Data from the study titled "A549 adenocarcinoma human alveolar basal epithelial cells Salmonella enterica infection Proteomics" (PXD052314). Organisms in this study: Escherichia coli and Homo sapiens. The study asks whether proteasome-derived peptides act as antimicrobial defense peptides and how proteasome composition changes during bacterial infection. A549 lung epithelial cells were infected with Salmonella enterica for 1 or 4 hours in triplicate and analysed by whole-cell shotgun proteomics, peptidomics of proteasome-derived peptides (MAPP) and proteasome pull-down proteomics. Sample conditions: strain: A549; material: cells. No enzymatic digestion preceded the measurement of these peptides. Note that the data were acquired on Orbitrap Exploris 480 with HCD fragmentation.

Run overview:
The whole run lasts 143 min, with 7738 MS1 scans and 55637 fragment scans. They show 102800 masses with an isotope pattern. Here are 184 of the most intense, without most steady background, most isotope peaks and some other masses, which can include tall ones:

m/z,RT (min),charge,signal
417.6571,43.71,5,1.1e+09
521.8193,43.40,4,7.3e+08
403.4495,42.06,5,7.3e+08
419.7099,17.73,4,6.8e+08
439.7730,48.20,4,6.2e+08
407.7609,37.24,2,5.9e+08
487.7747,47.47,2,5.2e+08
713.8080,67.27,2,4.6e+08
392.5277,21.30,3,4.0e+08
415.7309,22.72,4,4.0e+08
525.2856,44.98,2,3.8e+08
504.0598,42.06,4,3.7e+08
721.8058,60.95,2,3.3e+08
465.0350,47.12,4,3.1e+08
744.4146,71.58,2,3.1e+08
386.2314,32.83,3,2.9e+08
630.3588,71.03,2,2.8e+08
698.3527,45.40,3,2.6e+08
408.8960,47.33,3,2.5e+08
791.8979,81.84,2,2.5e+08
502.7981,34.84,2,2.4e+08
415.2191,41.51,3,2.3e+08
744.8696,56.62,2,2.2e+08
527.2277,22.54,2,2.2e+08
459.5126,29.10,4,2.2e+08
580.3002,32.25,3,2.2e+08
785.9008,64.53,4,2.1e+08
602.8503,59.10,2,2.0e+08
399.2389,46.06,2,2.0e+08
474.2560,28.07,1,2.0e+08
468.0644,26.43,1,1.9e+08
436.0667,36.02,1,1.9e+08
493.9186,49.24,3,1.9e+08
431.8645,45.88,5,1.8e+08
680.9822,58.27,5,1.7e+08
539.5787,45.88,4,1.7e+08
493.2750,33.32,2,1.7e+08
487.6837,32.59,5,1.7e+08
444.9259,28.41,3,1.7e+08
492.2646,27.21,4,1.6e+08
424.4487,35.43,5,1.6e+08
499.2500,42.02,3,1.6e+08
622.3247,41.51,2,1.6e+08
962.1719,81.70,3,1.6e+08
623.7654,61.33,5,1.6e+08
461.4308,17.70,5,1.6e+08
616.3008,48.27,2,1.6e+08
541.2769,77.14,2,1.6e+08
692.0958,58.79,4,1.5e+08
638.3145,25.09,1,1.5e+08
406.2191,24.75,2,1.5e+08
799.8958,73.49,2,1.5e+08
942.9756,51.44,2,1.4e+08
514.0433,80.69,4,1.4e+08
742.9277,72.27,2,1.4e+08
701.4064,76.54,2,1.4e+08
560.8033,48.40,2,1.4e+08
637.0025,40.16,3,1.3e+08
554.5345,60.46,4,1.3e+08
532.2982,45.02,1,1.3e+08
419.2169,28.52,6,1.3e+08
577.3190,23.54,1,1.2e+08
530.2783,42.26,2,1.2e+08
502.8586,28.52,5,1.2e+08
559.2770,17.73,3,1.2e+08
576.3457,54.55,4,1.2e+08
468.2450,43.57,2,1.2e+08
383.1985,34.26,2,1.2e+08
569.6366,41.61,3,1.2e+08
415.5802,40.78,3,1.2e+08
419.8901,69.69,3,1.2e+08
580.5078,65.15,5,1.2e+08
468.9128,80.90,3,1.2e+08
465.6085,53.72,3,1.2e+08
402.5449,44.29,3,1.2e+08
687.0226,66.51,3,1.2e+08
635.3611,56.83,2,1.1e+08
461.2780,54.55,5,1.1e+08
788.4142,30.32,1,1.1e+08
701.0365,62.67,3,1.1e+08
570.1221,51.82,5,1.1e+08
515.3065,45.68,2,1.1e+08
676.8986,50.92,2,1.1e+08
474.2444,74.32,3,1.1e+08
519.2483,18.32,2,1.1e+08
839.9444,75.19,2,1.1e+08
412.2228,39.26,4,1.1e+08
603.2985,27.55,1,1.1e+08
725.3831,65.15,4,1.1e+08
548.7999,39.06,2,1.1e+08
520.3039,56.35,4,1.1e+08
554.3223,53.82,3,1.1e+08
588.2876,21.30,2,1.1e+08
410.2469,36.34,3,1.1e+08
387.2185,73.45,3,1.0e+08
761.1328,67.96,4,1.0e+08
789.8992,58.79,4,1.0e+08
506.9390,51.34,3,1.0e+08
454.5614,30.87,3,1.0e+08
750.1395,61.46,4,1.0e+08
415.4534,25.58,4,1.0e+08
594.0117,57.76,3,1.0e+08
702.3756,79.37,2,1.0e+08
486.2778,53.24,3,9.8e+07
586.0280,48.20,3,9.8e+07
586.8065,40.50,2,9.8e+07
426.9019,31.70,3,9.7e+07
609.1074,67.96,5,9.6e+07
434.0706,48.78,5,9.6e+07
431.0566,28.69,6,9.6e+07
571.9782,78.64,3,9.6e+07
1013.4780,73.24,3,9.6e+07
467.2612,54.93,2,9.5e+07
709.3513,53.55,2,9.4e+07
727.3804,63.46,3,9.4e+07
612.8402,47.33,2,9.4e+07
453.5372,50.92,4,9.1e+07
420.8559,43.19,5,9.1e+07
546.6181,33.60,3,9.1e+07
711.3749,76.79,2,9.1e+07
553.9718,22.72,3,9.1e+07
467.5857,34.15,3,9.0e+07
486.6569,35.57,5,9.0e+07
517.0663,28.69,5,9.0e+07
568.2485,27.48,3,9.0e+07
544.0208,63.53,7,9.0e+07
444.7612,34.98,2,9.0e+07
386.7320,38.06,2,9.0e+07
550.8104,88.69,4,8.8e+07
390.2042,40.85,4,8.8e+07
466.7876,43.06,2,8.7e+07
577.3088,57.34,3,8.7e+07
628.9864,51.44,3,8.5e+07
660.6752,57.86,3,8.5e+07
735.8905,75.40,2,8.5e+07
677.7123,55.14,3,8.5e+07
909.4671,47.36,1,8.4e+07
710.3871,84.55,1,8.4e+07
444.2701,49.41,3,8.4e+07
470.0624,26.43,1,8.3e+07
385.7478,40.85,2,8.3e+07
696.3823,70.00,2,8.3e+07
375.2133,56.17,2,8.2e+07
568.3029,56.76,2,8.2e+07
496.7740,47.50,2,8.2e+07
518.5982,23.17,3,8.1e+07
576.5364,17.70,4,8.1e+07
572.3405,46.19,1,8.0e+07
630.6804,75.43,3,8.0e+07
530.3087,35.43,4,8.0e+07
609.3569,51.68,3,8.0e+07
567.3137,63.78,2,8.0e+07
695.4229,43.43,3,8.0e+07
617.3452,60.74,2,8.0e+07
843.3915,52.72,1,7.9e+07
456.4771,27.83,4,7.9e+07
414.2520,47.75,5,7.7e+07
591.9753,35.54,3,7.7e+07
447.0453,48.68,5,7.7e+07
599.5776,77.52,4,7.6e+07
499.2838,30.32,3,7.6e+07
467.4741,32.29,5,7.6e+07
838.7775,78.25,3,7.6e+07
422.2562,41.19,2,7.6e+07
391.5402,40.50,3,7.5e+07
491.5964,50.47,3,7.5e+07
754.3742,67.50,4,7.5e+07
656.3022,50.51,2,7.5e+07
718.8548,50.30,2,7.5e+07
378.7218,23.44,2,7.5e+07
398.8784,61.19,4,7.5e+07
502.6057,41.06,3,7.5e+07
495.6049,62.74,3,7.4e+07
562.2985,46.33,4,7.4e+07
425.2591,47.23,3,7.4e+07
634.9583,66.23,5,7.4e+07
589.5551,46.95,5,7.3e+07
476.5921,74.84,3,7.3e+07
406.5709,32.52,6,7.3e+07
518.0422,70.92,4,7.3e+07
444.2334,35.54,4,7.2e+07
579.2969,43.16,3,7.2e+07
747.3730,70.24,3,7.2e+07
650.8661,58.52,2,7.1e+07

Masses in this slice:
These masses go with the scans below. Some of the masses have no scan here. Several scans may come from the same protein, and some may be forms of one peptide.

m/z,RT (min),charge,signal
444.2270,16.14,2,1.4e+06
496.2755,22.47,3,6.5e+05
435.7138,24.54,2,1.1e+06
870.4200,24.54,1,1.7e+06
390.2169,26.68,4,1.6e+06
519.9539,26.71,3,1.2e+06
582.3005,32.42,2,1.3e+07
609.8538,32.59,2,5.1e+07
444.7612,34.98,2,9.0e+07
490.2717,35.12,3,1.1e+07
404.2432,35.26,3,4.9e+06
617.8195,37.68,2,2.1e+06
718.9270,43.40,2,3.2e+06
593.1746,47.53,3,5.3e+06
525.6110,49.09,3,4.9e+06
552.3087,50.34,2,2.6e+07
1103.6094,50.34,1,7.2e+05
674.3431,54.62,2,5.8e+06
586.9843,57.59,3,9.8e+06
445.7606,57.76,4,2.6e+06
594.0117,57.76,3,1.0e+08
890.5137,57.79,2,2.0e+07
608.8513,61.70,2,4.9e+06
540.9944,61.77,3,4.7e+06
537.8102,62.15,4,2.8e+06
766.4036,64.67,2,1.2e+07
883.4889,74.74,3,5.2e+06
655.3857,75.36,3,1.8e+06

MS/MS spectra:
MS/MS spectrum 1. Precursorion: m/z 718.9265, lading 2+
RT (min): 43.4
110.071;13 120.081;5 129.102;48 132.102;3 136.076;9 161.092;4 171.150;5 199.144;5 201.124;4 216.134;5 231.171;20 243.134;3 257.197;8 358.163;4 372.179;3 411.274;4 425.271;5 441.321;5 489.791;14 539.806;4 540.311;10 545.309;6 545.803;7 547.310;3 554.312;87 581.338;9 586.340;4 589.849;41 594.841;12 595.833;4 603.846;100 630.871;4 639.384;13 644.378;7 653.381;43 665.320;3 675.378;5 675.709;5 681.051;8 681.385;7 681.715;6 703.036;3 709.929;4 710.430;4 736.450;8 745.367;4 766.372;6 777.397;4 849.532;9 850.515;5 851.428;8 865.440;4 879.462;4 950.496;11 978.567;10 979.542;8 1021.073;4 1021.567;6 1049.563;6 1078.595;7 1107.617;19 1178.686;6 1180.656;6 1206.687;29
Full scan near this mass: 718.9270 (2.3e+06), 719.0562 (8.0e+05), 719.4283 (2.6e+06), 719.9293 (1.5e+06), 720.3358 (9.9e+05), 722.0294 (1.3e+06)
Peak annotations:
  132.102 y1 +L
  231.171 y2 +V
  1180.656 y11
  257.197 b2 +KK
  441.321 b4 +AL
  736.450 b7 +TGH
  849.532 b8 +L
  425.271 b8++
  978.567 b9 +E
  489.791 b9++
  1107.617 b10 +E
  554.312 b10++
  1206.687 b11 +V
  603.846 b11++
  653.381 b12++ +V
  545.309 b10-H2O++
  545.803 b10-NH3++
  594.841 b11-H2O++
  644.378 b12-H2O++
  1178.686 a11
  709.929 precursor-H2O++
  171.150 internal VV-CO
  199.144 internal VV
  243.134 internal LE
  358.163 internal EEV
  372.179 internal LEE
  110.071 Imm-H
  710.430 precursor-H2O++ isotope
Possible peptides:
  KKALTGHLEEVVL (99%)

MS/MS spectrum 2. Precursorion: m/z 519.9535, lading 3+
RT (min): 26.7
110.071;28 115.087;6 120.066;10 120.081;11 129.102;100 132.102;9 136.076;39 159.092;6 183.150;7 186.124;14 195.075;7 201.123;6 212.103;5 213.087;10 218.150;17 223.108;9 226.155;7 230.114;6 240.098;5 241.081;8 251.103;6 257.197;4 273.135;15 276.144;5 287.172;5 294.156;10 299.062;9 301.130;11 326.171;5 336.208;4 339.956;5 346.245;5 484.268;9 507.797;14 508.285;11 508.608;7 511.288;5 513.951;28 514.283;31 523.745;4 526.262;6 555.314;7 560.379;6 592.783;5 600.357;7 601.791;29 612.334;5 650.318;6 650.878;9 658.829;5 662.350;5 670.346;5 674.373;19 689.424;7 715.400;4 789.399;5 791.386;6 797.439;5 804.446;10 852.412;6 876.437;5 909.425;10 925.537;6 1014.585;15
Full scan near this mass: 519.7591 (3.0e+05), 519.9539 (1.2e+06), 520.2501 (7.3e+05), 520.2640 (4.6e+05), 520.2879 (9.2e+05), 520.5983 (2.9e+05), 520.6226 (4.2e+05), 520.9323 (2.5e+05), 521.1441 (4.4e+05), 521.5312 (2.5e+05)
Peak annotations:
  218.150 y2 +KA
  346.245 y3 +K
  560.379 y5 +TL
  689.424 y6 +E
  804.446 y7 +D
  1014.585 y9 +PL
  507.797 y9++
  600.357 y11++ +GK
  650.878 y12++ +T
  715.400 y13++ +E
  201.123 y2-NH3
  336.208 y6-H2O++
  240.098 b2-H2O
  241.081 b2-NH3
  526.262 b5-H2O
  852.412 b8-NH3
  662.350 b12-NH3++
  230.114 a2
  513.951 precursor-H2O+++
  514.283 precursor-NH3+++
  287.172 internal TGK
  326.171 internal PLD
Possible peptides:
  QETGKPLDETLKKA (99%)

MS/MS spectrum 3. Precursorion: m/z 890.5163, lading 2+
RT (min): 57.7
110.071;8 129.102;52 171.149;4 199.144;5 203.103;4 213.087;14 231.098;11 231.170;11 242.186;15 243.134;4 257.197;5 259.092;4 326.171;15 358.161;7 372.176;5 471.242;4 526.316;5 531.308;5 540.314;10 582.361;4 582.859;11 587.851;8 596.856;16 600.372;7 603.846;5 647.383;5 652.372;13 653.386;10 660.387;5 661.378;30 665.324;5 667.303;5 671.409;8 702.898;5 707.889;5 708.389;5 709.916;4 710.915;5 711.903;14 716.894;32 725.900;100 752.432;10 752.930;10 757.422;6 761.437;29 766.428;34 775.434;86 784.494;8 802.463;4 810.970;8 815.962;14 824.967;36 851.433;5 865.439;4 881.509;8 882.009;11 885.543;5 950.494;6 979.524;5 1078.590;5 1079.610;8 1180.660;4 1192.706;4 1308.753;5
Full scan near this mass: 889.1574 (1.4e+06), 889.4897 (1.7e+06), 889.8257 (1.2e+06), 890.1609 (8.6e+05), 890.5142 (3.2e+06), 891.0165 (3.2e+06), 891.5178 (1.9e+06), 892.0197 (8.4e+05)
Relative to scan 1, this peptide measures about 343.18 Da heavier. Recurring here: scan 1's y2 and y11. Shifted by that mass, divided by the ion's charge: scan 1's b2 to 600.372 (b5 here), b4 to 784.494 (b7 here), b8 to 1192.706 (b11 here), b8++ to 596.856 (b11++ here), b9++ to 661.378 (b12++ here).
Peak annotations:
  231.170 y2 +VL
  1180.660 y11
  1308.753 y12 +K
  231.098 b2 +ET
  600.372 b5 +LKK
  671.409 b6 +A
  784.494 b7 +L
  885.543 b8 +T
  540.314 b10++ +GH
  1192.706 b11 +L
  596.856 b11++
  661.378 b12++ +E
  725.900 b13++ +E
  775.434 b14++ +V
  824.967 b15++ +V
  709.916 y13-H2O++
  213.087 b2-H2O
  326.171 b3-H2O
  582.361 b5-H2O
  531.308 b10-H2O++
  587.851 b11-H2O++
  652.372 b12-H2O++
  716.894 b13-H2O++
  766.428 b14-H2O++
  815.962 b15-H2O++
  203.103 a2
  881.509 precursor-H2O++
  882.009 precursor-NH3++
  171.149 internal VV-CO
  199.144 internal VV
  242.186 internal LK
  243.134 internal LE
  257.197 internal KK
  259.092 internal EE
  358.161 internal EEV
  372.176 internal LEE
  471.242 internal LEEV
  110.071 Imm-H
Possible peptides:
  ETLKKALTGHLEEVVL (99%)

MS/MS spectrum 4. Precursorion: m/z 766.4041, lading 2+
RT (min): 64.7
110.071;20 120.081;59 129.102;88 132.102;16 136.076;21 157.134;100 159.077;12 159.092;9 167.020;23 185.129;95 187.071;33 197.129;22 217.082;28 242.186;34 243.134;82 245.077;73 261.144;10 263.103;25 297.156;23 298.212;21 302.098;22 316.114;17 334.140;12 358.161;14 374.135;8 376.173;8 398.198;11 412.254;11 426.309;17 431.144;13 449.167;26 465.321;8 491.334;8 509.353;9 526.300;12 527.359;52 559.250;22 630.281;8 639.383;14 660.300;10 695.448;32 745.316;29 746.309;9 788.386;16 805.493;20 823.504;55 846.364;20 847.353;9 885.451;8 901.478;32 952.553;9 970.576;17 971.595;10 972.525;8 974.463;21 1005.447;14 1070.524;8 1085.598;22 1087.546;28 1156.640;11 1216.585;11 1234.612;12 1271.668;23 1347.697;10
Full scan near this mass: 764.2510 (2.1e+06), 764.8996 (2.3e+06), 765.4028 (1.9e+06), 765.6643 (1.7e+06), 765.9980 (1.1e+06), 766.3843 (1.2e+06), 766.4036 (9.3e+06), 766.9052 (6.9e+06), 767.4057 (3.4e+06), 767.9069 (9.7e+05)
Peak annotations:
  132.102 y1 +L
  261.144 y2 +E
  376.173 y3 +D
  1005.447 y9
  1234.612 y11 +KT
  1347.697 y12 +L
  185.129 b2 +AL
  298.212 b3 +L
  426.309 b4 +K
  527.359 b5 +T
  695.448 b7 +PA
  823.504 b8 +Q
  412.254 b8++
  970.576 b9 +F
  1085.598 b10 +D
  1156.640 b11 +A
  1271.668 b12 +D
  243.134 y2-H2O
  358.161 y3-H2O
  1216.585 y11-H2O
  509.353 b5-H2O
  805.493 b8-H2O
  952.553 b9-H2O
  157.134 a2
  159.077 internal DA-CO
  187.071 internal DA
  217.082 internal DE-CO
  242.186 internal LK
  245.077 internal DE
  263.103 internal FD
  297.156 internal PAQ
  302.098 internal DAD
  316.114 internal ADE
  334.140 internal FDA
  431.144 internal DADE
  449.167 internal FDAD
  559.250 internal PAQFD
  120.081 Imm-F
Possible peptides:
  ALLKTPAQFDADEL (99%)

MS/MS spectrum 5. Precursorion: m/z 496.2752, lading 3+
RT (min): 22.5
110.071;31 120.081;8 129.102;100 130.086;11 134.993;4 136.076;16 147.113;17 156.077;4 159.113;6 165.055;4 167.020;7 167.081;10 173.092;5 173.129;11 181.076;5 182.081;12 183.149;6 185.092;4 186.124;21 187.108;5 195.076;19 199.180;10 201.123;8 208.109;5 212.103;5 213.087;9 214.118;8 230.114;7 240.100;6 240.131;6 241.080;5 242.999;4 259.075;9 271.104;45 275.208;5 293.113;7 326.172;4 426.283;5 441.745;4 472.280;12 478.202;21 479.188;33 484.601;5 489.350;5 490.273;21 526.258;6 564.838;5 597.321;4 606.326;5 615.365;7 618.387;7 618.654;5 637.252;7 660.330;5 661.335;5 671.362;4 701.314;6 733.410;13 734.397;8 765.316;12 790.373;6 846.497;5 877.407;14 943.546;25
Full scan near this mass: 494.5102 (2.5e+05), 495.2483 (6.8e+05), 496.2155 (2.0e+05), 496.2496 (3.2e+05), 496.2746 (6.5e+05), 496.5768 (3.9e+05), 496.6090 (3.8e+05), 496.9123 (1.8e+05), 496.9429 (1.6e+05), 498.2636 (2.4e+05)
Against scan 2, the neutral mass is about 71.03 Da lighter. Moved by the same mass: scan 2's y2 to 147.113 (y1 here), y3 to 275.208 (y2 here), y6 to 618.387 (y5 here), y7 to 733.410 (y6 here), y9 to 943.546 (y8 here).
Peak annotations:
  147.113 y1 +K
  275.208 y2 +K
  618.387 y5 +ETL
  733.410 y6 +D
  846.497 y7 +L
  943.546 y8 +P
  472.280 y8++
  564.838 y10++ +GK
  615.365 y11++ +T
  129.102 y1-H2O
  130.086 y1-NH3
  671.362 y12-NH3++
  240.100 b2-H2O
  241.080 b2-NH3
  526.258 b5-H2O
  230.114 a2
  490.273 precursor-H2O+++
  326.172 internal PLD
Possible peptides:
  QETGKPLDETLKK (99%)

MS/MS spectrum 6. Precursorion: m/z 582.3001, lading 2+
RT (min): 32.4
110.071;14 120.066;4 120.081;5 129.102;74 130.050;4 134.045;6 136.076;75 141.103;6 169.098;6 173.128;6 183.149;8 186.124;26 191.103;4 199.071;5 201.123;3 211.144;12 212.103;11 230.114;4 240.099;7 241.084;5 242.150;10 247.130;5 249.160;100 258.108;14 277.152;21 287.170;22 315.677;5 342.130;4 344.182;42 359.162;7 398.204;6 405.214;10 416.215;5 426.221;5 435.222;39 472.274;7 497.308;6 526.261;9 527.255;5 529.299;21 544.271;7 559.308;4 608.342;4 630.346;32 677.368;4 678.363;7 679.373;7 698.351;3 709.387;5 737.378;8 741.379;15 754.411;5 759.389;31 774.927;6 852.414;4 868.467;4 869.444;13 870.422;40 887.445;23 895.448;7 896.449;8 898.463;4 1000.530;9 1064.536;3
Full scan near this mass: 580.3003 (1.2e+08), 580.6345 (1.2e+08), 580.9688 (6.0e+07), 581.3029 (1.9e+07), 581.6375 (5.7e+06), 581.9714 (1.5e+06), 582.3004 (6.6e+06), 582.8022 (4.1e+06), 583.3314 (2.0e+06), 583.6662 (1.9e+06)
Peak annotations:
  134.045 y1 +D
  247.130 y2 +L
  344.182 y3 +P
  472.274 y4 +K
  529.299 y5 +G
  630.346 y6 +T
  315.677 y6++
  759.389 y7 +E
  887.445 y8 +Q
  1000.530 y9 +L
  277.152 b2 +YL
  405.214 b3 +Q
  741.379 y7-H2O
  869.444 y8-H2O
  870.422 y8-NH3
  435.222 y8-H2O++
  249.160 a2
  183.149 internal PL-CO
  186.124 internal GK
  211.144 internal PL
  230.114 internal QE-CO
  240.099 internal QE-H2O
  242.150 internal LQ
  258.108 internal QE
  287.170 internal TGK
  416.215 internal ETGK
  136.076 Imm-Y
Possible peptides:
  YLQETGKPLD (99%)

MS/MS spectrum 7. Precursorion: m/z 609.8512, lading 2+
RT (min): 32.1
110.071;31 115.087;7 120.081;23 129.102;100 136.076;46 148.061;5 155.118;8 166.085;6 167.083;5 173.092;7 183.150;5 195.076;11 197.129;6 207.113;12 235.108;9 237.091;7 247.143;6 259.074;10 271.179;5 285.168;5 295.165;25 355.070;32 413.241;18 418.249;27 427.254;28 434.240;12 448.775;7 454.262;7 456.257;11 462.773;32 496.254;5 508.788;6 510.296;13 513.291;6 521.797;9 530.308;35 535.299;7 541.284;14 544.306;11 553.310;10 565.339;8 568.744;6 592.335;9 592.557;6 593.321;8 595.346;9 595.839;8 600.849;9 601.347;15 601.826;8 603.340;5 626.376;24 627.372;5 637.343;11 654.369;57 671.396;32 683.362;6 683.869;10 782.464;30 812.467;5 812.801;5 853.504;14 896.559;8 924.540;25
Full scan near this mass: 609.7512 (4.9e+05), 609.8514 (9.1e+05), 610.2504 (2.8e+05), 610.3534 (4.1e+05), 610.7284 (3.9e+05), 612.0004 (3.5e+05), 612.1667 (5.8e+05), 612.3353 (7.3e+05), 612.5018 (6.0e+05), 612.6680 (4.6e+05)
Peak annotations:
  295.165 y2 +YL
  565.339 y5 +KAA
  285.168 b2 +QR
  541.284 b4 +QQ
  654.369 b5 +I
  782.464 b6 +K
  853.504 b7 +A
  427.254 b7++
  924.540 b8 +A
  462.773 b8++
  544.306 b9++ +Y
  637.343 b5-NH3
  418.249 b7-H2O++
  454.262 b8-NH3++
  535.299 b9-H2O++
  513.291 a4
  626.376 a5
  600.849 precursor-H2O++
  271.179 internal KAA
  434.240 internal KAAY
  136.076 Imm-Y
Possible peptides:
  QRQQIKAAYL (99%)

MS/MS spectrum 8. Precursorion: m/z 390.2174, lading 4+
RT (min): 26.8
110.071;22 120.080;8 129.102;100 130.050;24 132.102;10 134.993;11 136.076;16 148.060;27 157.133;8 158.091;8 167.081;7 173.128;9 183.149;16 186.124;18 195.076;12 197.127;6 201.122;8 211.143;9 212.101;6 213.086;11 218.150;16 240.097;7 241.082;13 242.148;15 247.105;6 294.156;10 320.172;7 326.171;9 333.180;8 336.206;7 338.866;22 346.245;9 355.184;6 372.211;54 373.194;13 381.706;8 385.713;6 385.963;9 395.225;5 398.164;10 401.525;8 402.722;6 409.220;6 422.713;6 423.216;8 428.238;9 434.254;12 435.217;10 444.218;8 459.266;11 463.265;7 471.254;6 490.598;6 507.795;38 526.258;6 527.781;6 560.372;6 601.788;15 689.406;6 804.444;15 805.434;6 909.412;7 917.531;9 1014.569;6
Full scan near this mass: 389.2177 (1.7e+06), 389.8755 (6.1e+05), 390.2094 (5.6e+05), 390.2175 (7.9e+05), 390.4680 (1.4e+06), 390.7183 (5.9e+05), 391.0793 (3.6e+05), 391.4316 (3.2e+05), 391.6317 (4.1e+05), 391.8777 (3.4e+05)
The same neutral mass as scan 2, in a different charge state and at about the same time. Recurring here: scan 2's y2, y3, y5, y7, y9 and y9++.
Peak annotations:
  218.150 y2 +KA
  346.245 y3 +K
  560.372 y5 +TL
  689.406 y6 +E
  804.444 y7 +D
  402.722 y7++
  917.531 y8 +L
  459.266 y8++
  1014.569 y9 +P
  507.795 y9++
  338.866 y9+++
  434.254 y12+++ +TGK
  435.217 b8++
  201.122 y2-NH3
  336.206 y6-H2O++
  240.097 b2-H2O
  241.082 b2-NH3
  398.164 b4-H2O
  526.258 b5-H2O
  385.713 precursor-H2O++++
  385.963 precursor-NH3++++
  326.171 internal PLD
Possible peptides:
  QETGKPLDETLKKA (99%)

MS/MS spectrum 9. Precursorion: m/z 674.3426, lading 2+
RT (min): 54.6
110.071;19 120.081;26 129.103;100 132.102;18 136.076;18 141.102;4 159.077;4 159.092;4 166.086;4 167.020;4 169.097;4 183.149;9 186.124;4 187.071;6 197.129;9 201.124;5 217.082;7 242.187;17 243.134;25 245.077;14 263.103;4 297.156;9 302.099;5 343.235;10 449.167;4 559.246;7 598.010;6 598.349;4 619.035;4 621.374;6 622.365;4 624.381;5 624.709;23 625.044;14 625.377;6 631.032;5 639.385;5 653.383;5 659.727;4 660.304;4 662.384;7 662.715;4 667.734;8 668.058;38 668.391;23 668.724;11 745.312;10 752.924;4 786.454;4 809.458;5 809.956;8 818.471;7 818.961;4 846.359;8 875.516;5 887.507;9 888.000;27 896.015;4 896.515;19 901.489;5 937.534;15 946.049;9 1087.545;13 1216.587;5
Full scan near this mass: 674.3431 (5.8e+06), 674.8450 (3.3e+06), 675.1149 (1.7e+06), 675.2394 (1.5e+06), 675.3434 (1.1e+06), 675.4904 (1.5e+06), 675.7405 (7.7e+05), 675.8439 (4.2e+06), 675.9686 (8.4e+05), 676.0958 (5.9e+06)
Compared with scan 4, this peptide measures about 184.12 Da lighter. Shared peaks include that scan's y1. Shifted by that mass: that scan's b4 to 242.187 (b2 here), b5 to 343.235 (b3 here), b8 to 639.385 (b6 here), b9 to 786.454 (b7 here), b12 to 1087.545 (b10 here).
Peak annotations:
  132.102 y1 +L
  242.187 b2 +LK
  343.235 b3 +T
  639.385 b6 +PAQ
  786.454 b7 +F
  1087.545 b10 +DAD
  1216.587 b11 +E
  243.134 y2-H2O
  621.374 b6-H2O
  297.156 internal PAQ
  302.099 internal DAD
  449.167 internal FDAD
  120.081 Imm-F
Possible peptides:
  LKTPAQFDADEL (99%)

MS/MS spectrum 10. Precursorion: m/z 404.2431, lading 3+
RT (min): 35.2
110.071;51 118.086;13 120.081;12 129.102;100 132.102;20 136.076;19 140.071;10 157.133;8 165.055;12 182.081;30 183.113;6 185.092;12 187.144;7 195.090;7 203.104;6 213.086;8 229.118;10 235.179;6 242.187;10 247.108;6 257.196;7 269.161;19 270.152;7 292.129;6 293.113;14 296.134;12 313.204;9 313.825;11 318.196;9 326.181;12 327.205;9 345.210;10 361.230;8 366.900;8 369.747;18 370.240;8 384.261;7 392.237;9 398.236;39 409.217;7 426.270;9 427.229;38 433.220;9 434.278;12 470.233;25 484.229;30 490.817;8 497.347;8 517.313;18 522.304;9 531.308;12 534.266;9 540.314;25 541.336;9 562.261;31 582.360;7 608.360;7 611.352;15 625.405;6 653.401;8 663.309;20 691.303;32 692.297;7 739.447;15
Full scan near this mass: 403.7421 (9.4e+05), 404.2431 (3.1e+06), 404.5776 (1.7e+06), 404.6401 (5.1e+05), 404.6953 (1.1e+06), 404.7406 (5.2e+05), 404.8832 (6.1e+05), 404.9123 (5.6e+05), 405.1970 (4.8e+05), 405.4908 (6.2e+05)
Peak annotations:
  132.102 y1 +L
  269.161 y2 +H
  326.181 y3 +G
  427.229 y4 +T
  540.314 y5 +L
  611.352 y6 +A
  739.447 y7 +K
  434.278 y8++ +K
  490.817 y9++ +L
  541.336 y10++ +T
  361.230 y10+++
  409.217 y4-H2O
  522.304 y5-H2O
  213.086 b2-H2O
  582.360 b5-H2O
  653.401 b6-H2O
  327.205 b6-H2O++
  531.308 b10-H2O++
  203.104 a2
  398.236 precursor-H2O+++
  296.134 internal TGH
  110.071 Imm-H
Possible peptides:
  ETLKKALTGHL (99%)

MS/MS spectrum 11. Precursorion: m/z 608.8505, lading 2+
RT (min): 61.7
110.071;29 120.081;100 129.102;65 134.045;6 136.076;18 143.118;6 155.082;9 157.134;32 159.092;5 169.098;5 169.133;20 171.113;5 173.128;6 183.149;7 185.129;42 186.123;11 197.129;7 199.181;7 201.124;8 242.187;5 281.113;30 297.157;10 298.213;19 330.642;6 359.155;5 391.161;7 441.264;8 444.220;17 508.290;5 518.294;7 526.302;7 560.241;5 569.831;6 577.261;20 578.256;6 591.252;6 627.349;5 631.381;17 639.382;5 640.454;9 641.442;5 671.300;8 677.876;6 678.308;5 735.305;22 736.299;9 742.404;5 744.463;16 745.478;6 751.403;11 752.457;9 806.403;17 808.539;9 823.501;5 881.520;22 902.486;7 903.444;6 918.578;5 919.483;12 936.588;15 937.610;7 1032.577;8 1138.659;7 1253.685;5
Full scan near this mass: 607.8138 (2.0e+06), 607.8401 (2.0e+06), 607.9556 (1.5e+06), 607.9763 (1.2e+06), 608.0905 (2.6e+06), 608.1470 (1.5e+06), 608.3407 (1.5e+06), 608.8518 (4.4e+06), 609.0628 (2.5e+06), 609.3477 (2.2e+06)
Peak annotations:
  134.045 y1 +D
  281.113 y2 +F
  577.261 y5 +PAQ
  678.308 y6 +T
  806.403 y7 +K
  919.483 y8 +L
  1032.577 y9 +L
  185.129 b2 +LA
  298.213 b3 +L
  808.539 b8
  936.588 b9 +Q
  391.161 y3-H2O
  560.241 y5-NH3
  918.578 b9-H2O
  157.134 a2
  169.098 internal PA
  242.187 internal LK
  297.157 internal PAQ
  120.081 Imm-F
Possible peptides:
  LALLKTPAQFD (99%)

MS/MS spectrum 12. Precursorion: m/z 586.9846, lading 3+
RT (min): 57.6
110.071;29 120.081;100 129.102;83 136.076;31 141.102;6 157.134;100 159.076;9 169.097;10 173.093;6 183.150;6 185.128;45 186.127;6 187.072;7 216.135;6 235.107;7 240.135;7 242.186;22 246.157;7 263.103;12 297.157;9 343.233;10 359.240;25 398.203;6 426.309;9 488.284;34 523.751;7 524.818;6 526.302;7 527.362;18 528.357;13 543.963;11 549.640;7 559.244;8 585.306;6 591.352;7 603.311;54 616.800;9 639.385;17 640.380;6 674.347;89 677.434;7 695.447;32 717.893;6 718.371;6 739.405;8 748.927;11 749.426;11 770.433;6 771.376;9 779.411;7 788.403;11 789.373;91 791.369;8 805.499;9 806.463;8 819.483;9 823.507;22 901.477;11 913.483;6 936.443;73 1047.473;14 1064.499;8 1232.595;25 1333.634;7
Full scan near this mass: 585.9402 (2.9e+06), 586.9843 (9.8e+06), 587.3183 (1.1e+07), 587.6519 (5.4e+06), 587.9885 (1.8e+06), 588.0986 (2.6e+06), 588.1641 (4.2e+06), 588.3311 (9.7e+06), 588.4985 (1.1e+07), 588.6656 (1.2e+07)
Against scan 4, the neutral mass is about 227.14 Da heavier. The peaks in common include scan 4's b2, b4, b5, b7 and b8. Shifted by that mass: scan 4's y1 to 359.240 (y3 here), y2 to 488.284 (y4 here), y3 to 603.311 (y5 here), y9 to 1232.595 (y11 here).
Peak annotations:
  246.157 y2 +RA
  359.240 y3 +L
  488.284 y4 +E
  603.311 y5 +D
  674.347 y6 +A
  789.373 y7 +D
  936.443 y8 +F
  1064.499 y9 +Q
  1232.595 y11 +PA
  616.800 y11++
  1333.634 y12 +T
  185.128 b2 +AL
  426.309 b4 +LK
  527.362 b5 +T
  695.447 b7 +PA
  823.507 b8 +Q
  585.306 y5-H2O
  1047.473 y9-NH3
  523.751 y9-H2O++
  779.411 y14-NH3++
  677.434 b7-H2O
  805.499 b8-H2O
  157.134 a2
  141.102 internal PA-CO
  159.076 internal DA-CO
  169.097 internal PA
  187.072 internal DA
  235.107 internal FD-CO
  242.186 internal LK
  263.103 internal FD
  297.157 internal PAQ
  343.233 internal LKT
  398.203 internal TPAQ
  120.081 Imm-F
Possible peptides:
  ALLKTPAQFDADELRA (99%)

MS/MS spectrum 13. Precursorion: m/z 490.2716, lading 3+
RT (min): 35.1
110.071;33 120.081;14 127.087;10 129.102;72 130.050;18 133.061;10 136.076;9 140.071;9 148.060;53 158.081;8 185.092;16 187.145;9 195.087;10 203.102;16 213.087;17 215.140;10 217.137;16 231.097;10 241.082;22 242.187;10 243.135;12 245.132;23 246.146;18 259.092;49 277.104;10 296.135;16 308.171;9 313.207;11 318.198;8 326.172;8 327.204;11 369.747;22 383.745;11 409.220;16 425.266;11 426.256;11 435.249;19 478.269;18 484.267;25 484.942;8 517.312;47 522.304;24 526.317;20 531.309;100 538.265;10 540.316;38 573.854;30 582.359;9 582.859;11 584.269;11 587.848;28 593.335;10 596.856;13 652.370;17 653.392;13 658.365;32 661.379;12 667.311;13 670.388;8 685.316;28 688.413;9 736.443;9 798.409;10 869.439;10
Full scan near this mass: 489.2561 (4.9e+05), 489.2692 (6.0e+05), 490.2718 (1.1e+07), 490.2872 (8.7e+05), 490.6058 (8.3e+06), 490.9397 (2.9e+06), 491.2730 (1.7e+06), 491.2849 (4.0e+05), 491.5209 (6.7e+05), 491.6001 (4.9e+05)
Relative to scan 10, this peptide measures about 258.09 Da heavier. Moved by the same mass, divided by the ion's charge: that scan's y3 to 584.269 (y5 here), y4 to 685.316 (y6 here), y5 to 798.409 (y7 here), y6 to 869.439 (y8 here), y10++ to 670.388 (y12++ here).
Peak annotations:
  148.060 y1 +E
  277.104 y2 +E
  584.269 y5 +GHL
  685.316 y6 +T
  798.409 y7 +L
  869.439 y8 +A
  670.388 y12++
  231.097 b2 +ET
  540.316 b10++
  596.856 b11++ +L
  661.379 b12++ +E
  130.050 y1-H2O
  259.092 y2-H2O
  667.311 y6-H2O
  213.087 b2-H2O
  326.172 b3-H2O
  582.359 b5-H2O
  653.392 b6-H2O
  327.204 b6-H2O++
  383.745 b7-H2O++
  531.309 b10-H2O++
  587.848 b11-H2O++
  652.370 b12-H2O++
  203.102 a2
  484.267 precursor-H2O+++
  187.145 internal TL-CO
  195.087 internal GH
  215.140 internal TL
  242.187 internal LK
  243.135 internal LE
  296.135 internal TGH
  308.171 internal GHL
  409.220 internal LTGH
  110.071 Imm-H
Possible peptides:
  ETLKKALTGHLEE (99%)

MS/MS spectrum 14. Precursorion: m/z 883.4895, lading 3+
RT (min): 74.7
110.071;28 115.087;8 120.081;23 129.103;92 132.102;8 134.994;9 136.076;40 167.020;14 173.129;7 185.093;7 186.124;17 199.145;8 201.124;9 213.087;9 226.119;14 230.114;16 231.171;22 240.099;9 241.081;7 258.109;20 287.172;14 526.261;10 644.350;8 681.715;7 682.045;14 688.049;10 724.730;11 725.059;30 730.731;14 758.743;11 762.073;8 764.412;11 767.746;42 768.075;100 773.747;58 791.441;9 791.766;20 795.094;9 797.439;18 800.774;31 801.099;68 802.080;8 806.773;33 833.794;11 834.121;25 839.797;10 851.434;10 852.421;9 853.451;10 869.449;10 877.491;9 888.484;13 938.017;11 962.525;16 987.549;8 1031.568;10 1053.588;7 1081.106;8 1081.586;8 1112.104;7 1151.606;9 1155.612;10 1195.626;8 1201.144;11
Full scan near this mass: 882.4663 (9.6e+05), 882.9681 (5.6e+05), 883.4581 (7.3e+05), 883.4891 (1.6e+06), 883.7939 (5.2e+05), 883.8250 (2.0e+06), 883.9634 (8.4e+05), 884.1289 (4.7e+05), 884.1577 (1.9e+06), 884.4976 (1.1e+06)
Peak annotations:
  132.102 y1 +L
  231.171 y2 +V
  258.109 b2 +QE
  877.491 b16++
  240.099 b2-H2O
  241.081 b2-NH3
  526.261 b5-H2O
  851.434 b8-H2O
  1151.606 b21-NH3++
  1201.144 b22-NH3++
  230.114 a2
  110.071 Imm-H
Possible peptides:
  QETGKPLDETLKKALTGHLEEVVL (60%)

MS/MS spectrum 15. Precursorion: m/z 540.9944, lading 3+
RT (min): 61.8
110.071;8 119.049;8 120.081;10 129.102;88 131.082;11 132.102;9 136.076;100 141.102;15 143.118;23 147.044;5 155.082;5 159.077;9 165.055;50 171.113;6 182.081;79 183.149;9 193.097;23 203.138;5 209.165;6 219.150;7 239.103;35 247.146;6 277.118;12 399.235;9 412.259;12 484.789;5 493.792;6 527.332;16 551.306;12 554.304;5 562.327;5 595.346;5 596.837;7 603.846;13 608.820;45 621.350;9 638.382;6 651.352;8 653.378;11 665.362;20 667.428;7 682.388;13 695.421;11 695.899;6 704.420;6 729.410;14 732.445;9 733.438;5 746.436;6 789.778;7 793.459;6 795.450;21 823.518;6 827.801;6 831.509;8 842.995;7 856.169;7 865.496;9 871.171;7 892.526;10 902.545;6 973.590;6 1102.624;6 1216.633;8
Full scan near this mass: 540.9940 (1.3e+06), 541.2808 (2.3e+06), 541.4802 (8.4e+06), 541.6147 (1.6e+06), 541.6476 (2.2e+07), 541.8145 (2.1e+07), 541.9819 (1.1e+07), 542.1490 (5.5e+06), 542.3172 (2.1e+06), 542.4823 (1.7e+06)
Relative to scan 1, this peptide measures about 184.12 Da heavier. Shared peaks include that scan's b10++, b11++, b12++ and y1.
Peak annotations:
  132.102 y1 +L
  203.138 y2 +A
  129.102 b2++ +KK
  554.304 b10++
  603.846 b11++ +V
  653.378 b12++ +V
  831.509 b8-H2O
  110.071 Imm-H
Possible peptides:
  KKALTGHLEEVVLAL (90%)

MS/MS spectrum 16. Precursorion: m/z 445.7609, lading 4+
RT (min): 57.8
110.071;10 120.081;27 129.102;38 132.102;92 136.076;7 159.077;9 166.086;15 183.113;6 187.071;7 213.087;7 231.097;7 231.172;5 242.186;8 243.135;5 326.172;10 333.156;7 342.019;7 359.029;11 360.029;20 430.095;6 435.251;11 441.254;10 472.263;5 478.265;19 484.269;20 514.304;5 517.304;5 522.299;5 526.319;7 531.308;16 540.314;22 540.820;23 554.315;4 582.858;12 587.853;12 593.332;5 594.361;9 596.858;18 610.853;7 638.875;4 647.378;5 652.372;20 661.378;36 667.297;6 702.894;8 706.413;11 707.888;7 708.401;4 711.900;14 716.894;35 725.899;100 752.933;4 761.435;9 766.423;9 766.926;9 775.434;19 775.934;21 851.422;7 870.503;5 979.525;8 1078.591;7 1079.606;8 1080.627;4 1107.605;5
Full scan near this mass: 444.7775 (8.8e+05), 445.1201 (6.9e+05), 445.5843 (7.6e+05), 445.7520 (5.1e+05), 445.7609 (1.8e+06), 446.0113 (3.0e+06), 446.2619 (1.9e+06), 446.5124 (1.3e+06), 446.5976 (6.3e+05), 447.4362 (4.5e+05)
The same neutral mass as scan 3, in a different charge state and at about the same time. Recurring here: that scan's b2, b10++, b11++, b12++, b13++, b14++ and y2.
Peak annotations:
  132.102 y1 +L
  231.172 y2 +V
  231.097 b2 +ET
  540.314 b10++
  596.858 b11++ +L
  661.378 b12++ +E
  441.254 b12+++
  725.899 b13++ +E
  484.269 b13+++
  775.434 b14++ +V
  213.087 b2-H2O
  326.172 b3-H2O
  531.308 b10-H2O++
  587.853 b11-H2O++
  652.372 b12-H2O++
  716.894 b13-H2O++
  766.423 b14-H2O++
  766.926 b14-NH3++
  159.077 internal TG
  242.186 internal LK
  243.135 internal LE
  110.071 Imm-H
  540.820 b10++ isotope
  775.934 b14++ isotope
Possible peptides:
  ETLKKALTGHLEEVVL (90%)

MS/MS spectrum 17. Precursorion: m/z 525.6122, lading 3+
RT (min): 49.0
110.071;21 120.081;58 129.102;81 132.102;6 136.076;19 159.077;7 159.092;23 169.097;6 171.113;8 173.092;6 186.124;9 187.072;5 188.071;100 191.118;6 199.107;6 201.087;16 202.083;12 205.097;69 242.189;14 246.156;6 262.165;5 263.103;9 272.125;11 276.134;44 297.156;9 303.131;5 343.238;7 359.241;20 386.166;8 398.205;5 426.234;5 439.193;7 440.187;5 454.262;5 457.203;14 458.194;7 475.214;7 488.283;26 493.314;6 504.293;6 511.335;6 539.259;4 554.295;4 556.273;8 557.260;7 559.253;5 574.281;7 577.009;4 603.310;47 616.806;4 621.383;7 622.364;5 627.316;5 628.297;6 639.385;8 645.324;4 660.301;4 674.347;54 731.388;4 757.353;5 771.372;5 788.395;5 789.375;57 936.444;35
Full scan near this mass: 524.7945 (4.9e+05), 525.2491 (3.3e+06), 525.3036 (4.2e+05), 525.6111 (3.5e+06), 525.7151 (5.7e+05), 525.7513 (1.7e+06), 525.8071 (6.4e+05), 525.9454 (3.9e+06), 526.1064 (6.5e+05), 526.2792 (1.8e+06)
Relative to scan 12, this peptide measures about 184.12 Da lighter. Recurring here: that scan's y2, y3, y4, y5, y6, y7, y8 and y11++. Shifted by that mass: that scan's b4 to 242.189 (b2 here), b5 to 343.238 (b3 here), b8 to 639.385 (b6 here).
Peak annotations:
  246.156 y2 +RA
  359.241 y3 +L
  488.283 y4 +E
  603.310 y5 +D
  674.347 y6 +A
  789.375 y7 +D
  936.444 y8 +F
  616.806 y11++ +PAQ
  242.189 b2 +LK
  343.238 b3 +T
  639.385 b6 +PAQ
  771.372 y7-H2O
  493.314 b5-H2O
  297.156 internal PAQ
  398.205 internal TPAQ
  559.253 internal PAQFD
  120.081 Imm-F
Possible peptides:
  LKTPAQFDADELRA (99%)

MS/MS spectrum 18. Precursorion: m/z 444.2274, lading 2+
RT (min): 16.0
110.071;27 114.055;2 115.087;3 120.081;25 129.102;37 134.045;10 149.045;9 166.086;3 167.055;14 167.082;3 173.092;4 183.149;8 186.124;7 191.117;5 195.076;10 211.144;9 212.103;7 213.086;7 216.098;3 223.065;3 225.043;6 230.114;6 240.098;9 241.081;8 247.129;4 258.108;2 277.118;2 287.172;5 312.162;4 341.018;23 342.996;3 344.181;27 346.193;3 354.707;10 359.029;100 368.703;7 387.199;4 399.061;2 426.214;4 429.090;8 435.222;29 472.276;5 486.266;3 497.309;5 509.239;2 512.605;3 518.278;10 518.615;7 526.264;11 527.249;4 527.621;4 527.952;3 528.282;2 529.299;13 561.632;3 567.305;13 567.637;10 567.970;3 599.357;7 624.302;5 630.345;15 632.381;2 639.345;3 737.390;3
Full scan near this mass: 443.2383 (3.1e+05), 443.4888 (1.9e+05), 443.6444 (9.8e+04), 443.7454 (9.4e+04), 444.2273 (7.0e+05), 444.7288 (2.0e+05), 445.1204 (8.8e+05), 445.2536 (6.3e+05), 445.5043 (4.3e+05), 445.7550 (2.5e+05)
Compared with scan 6, this peptide measures about 276.15 Da lighter. The peaks in common include that scan's y1, y2, y3, y4, y5 and y6.
Peak annotations:
  134.045 y1 +D
  247.129 y2 +L
  344.181 y3 +P
  472.276 y4 +K
  529.299 y5 +G
  630.345 y6 +T
  258.108 b2 +QE
  240.098 b2-H2O
  241.081 b2-NH3
  526.264 b5-H2O
  527.249 b5-NH3
  624.302 b6-NH3
  312.162 b6-H2O++
  368.703 b7-H2O++
  230.114 a2
  435.222 precursor-H2O++
  287.172 internal TGK
Possible peptides:
  QETGKPLD (99%)

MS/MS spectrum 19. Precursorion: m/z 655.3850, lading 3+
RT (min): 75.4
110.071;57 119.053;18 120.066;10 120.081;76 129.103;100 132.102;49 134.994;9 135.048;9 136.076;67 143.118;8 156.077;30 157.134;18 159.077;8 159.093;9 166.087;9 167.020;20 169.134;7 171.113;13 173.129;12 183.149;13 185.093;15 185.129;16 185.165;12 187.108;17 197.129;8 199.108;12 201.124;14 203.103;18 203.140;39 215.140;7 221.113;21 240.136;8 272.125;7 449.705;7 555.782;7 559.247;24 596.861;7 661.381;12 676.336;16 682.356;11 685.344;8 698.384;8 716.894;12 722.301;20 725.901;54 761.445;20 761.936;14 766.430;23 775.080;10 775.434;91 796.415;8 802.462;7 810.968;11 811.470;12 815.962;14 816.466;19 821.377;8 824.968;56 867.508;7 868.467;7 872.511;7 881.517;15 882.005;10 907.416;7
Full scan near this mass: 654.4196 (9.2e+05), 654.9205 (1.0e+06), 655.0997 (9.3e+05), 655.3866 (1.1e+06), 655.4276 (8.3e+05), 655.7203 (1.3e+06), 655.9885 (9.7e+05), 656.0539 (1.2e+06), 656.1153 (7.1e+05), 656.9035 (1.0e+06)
Against scan 3, the neutral mass is about 184.12 Da heavier. Recurring here: that scan's b11++, b12++, b13++, b14++ and b15++.
Peak annotations:
  132.102 y1 +L
  203.140 y2 +A
  596.861 b11++
  661.381 b12++ +E
  725.901 b13++ +E
  775.434 b14++ +V
  824.968 b15++ +V
  881.517 b16++ +L
  185.129 y2-H2O
  716.894 b13-H2O++
  766.430 b14-H2O++
  815.962 b15-H2O++
  872.511 b16-H2O++
  203.103 a2
  110.071 Imm-H
  816.466 b15-H2O++ isotope
Possible peptides:
  ETLKKALTGHLEEVVLAL (90%)

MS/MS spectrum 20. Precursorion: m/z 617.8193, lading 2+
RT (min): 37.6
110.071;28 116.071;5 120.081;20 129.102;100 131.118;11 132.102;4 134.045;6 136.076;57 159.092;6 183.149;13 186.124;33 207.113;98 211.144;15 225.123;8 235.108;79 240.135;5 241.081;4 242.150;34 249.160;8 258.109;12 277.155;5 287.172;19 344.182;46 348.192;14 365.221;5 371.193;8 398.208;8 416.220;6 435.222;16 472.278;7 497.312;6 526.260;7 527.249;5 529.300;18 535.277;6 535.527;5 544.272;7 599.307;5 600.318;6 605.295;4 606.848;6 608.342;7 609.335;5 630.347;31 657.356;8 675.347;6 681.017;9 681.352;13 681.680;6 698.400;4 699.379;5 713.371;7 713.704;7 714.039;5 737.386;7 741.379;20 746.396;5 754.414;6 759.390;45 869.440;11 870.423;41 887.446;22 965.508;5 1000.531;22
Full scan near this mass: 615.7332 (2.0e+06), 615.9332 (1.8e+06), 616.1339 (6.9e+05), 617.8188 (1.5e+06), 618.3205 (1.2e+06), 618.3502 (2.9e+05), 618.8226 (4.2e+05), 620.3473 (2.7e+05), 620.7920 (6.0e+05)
Relative to scan 6, this peptide measures about 71.04 Da heavier. Recurring here: scan 6's y1, y3, y4, y5, y6, y7, y8 and y9. Moved by the same mass: scan 6's b2 to 348.192 (b3 here).
Peak annotations:
  134.045 y1 +D
  344.182 y3 +PL
  472.278 y4 +K
  529.300 y5 +G
  630.347 y6 +T
  759.390 y7 +E
  887.446 y8 +Q
  1000.531 y9 +L
  235.108 b2 +AY
  348.192 b3 +L
  605.295 b5 +QE
  741.379 y7-H2O
  371.193 y7-H2O++
  869.440 y8-H2O
  870.423 y8-NH3
  435.222 y8-H2O++
  207.113 a2
  183.149 internal PL-CO
  186.124 internal GK
  211.144 internal PL
  242.150 internal LQ
  249.160 internal YL-CO
  258.109 internal QE
  277.155 internal YL
  287.172 internal TGK
  136.076 Imm-Y
Possible peptides:
  AYLQETGKPLD (99%)

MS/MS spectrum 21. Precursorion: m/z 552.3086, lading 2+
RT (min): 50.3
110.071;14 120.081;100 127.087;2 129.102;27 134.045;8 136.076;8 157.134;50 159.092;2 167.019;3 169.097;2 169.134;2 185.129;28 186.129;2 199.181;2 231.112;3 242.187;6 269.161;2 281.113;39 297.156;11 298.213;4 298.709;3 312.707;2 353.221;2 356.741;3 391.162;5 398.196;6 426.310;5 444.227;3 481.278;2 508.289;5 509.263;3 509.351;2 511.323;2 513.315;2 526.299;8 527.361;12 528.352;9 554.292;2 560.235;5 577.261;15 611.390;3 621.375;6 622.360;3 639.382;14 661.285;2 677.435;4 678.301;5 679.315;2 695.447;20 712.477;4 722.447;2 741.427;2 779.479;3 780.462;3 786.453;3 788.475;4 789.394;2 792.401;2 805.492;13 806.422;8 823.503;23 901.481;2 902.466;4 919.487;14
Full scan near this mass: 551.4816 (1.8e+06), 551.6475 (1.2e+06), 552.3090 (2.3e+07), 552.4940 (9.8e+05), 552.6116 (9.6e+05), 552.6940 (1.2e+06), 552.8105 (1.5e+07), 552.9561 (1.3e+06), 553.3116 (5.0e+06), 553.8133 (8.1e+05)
Against scan 11, this peptide measures about 113.08 Da lighter. Shared peaks include scan 11's y1, y2, y5 and y8. Moved by the same mass: that scan's b3 to 185.129 (b2 here), b8 to 695.447 (b7 here), b9 to 823.503 (b8 here).
Peak annotations:
  134.045 y1 +D
  281.113 y2 +F
  577.261 y5 +PAQ
  919.487 y8 +LKT
  185.129 b2 +AL
  298.213 b3 +L
  426.310 b4 +K
  527.361 b5 +T
  312.707 b6++ +P
  695.447 b7 +A
  823.503 b8 +Q
  391.162 y3-H2O
  560.235 y5-NH3
  661.285 y6-NH3
  901.481 y8-H2O
  902.466 y8-NH3
  677.435 b7-H2O
  805.492 b8-H2O
  157.134 a2
  169.097 internal PA
  242.187 internal LK
  297.156 internal PAQ
  444.227 internal PAQF
  120.081 Imm-F
  186.129 b2 isotope
Possible peptides:
  ALLKTPAQFD (99%)

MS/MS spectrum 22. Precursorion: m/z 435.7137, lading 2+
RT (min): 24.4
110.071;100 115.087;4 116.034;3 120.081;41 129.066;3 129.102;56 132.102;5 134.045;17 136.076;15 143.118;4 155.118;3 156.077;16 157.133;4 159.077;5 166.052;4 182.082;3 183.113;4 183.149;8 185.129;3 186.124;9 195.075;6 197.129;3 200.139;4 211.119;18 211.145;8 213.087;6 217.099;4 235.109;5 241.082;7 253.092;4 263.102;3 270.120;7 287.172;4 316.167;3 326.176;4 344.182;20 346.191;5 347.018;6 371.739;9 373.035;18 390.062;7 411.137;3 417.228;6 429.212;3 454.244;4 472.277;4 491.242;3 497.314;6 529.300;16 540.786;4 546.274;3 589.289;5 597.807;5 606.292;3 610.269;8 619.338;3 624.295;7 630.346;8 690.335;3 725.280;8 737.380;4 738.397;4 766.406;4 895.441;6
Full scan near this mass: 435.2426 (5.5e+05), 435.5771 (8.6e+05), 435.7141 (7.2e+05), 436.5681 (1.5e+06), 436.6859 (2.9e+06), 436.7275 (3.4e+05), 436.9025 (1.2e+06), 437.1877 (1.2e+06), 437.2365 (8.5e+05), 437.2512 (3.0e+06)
Relative to scan 18, this peptide measures about 17.03 Da lighter. The peaks in common include scan 18's y1, y3, y4, y5 and y6. Shifted by that mass: that scan's b2 to 241.082.
Peak annotations:
  134.045 y1 +D
  344.182 y3 +PL
  472.277 y4 +K
  529.300 y5 +G
  630.346 y6 +T
  241.082 b2 +[-17.0265]-QE
  624.295 b6
  737.380 b7 +L
  116.034 y1-H2O
  606.292 b6-H2O
  213.087 a2
Possible peptides:
  [-17.0265]-QETGKPLD (99%)

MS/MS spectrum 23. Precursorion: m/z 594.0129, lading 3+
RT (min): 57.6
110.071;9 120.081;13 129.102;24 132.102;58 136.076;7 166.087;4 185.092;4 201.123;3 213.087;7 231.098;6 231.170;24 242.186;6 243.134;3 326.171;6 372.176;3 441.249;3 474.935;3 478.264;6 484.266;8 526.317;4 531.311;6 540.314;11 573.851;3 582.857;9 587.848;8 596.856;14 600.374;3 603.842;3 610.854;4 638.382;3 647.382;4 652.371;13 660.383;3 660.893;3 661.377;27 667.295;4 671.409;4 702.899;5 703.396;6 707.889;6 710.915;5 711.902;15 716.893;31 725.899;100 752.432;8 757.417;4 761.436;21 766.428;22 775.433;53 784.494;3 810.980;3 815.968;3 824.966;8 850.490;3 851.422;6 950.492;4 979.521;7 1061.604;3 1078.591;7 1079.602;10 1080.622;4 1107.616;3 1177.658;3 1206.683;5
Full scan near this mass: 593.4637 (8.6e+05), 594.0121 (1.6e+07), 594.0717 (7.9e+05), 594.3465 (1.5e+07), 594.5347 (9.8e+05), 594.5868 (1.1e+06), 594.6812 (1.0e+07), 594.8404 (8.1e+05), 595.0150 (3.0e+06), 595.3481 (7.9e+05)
The same neutral mass as scan 3, in a different charge state and at about the same time. Shared peaks include that scan's b7, b10++, b11++, b12++, b13++, b14++, b15++ and y2.
Peak annotations:
  132.102 y1 +L
  231.170 y2 +V
  231.098 b2 +ET
  600.374 b5 +LKK
  671.409 b6 +A
  784.494 b7 +L
  540.314 b10++ +TGH
  596.856 b11++ +L
  661.377 b12++ +E
  725.899 b13++ +E
  775.433 b14++ +V
  824.966 b15++ +V
  213.087 b2-H2O
  326.171 b3-H2O
  1061.604 b10-H2O
  531.311 b10-H2O++
  587.848 b11-H2O++
  652.371 b12-H2O++
  716.893 b13-H2O++
  766.428 b14-H2O++
  815.968 b15-H2O++
  242.186 internal LK
  243.134 internal LE
  372.176 internal LEE
  110.071 Imm-H
Possible peptides:
  ETLKKALTGHLEEVVL (99%)

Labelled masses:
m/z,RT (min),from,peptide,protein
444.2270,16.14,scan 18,QETGKPLD,ANXA1
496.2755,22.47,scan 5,QETGKPLDETLKK,ANXA1
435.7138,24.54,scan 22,[-17.0265]-QETGKPLD,ANXA1
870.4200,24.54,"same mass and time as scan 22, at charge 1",[-17.0265]-QETGKPLD,ANXA1
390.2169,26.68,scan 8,QETGKPLDETLKKA,ANXA1
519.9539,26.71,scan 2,QETGKPLDETLKKA,ANXA1
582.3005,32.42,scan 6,YLQETGKPLD,ANXA1
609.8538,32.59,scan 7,QRQQIKAAYL,ANXA1
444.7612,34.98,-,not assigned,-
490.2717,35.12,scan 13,ETLKKALTGHLEE,ANXA1
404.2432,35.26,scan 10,ETLKKALTGHL,ANXA1
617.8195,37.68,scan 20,AYLQETGKPLD,ANXA1
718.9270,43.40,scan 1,KKALTGHLEEVVL,ANXA1
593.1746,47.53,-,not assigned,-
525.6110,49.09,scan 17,LKTPAQFDADELRA,ANXA1
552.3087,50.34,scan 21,ALLKTPAQFD,ANXA1
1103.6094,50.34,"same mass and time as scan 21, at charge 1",ALLKTPAQFD,ANXA1
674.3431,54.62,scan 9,LKTPAQFDADEL,ANXA1
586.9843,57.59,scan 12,ALLKTPAQFDADELRA,ANXA1
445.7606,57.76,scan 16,ETLKKALTGHLEEVVL,ANXA1
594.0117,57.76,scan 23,ETLKKALTGHLEEVVL,ANXA1
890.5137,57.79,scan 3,ETLKKALTGHLEEVVL,ANXA1
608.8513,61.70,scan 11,LALLKTPAQFD,ANXA1
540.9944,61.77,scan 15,KKALTGHLEEVVLAL,ANXA1
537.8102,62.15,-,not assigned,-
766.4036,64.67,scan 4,ALLKTPAQFDADEL,ANXA1
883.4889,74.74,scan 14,QETGKPLDETLKKALTGHLEEVVL (uncertain),"ANXA1, if the peptide is right"
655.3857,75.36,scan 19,ETLKKALTGHLEEVVLAL,ANXA1

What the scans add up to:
- Scans 1, 2, 3, 4, 5, 6, 7, 8, 9, 10, 11, 12, 13, 15, 16, 17, 18, 19, 20, 21, 22 and 23: 18 peptides of Annexin A1 (ANXA1, P04083). These scans cover residues 76-125 of its 346 residues. Scan 14 may belong here too.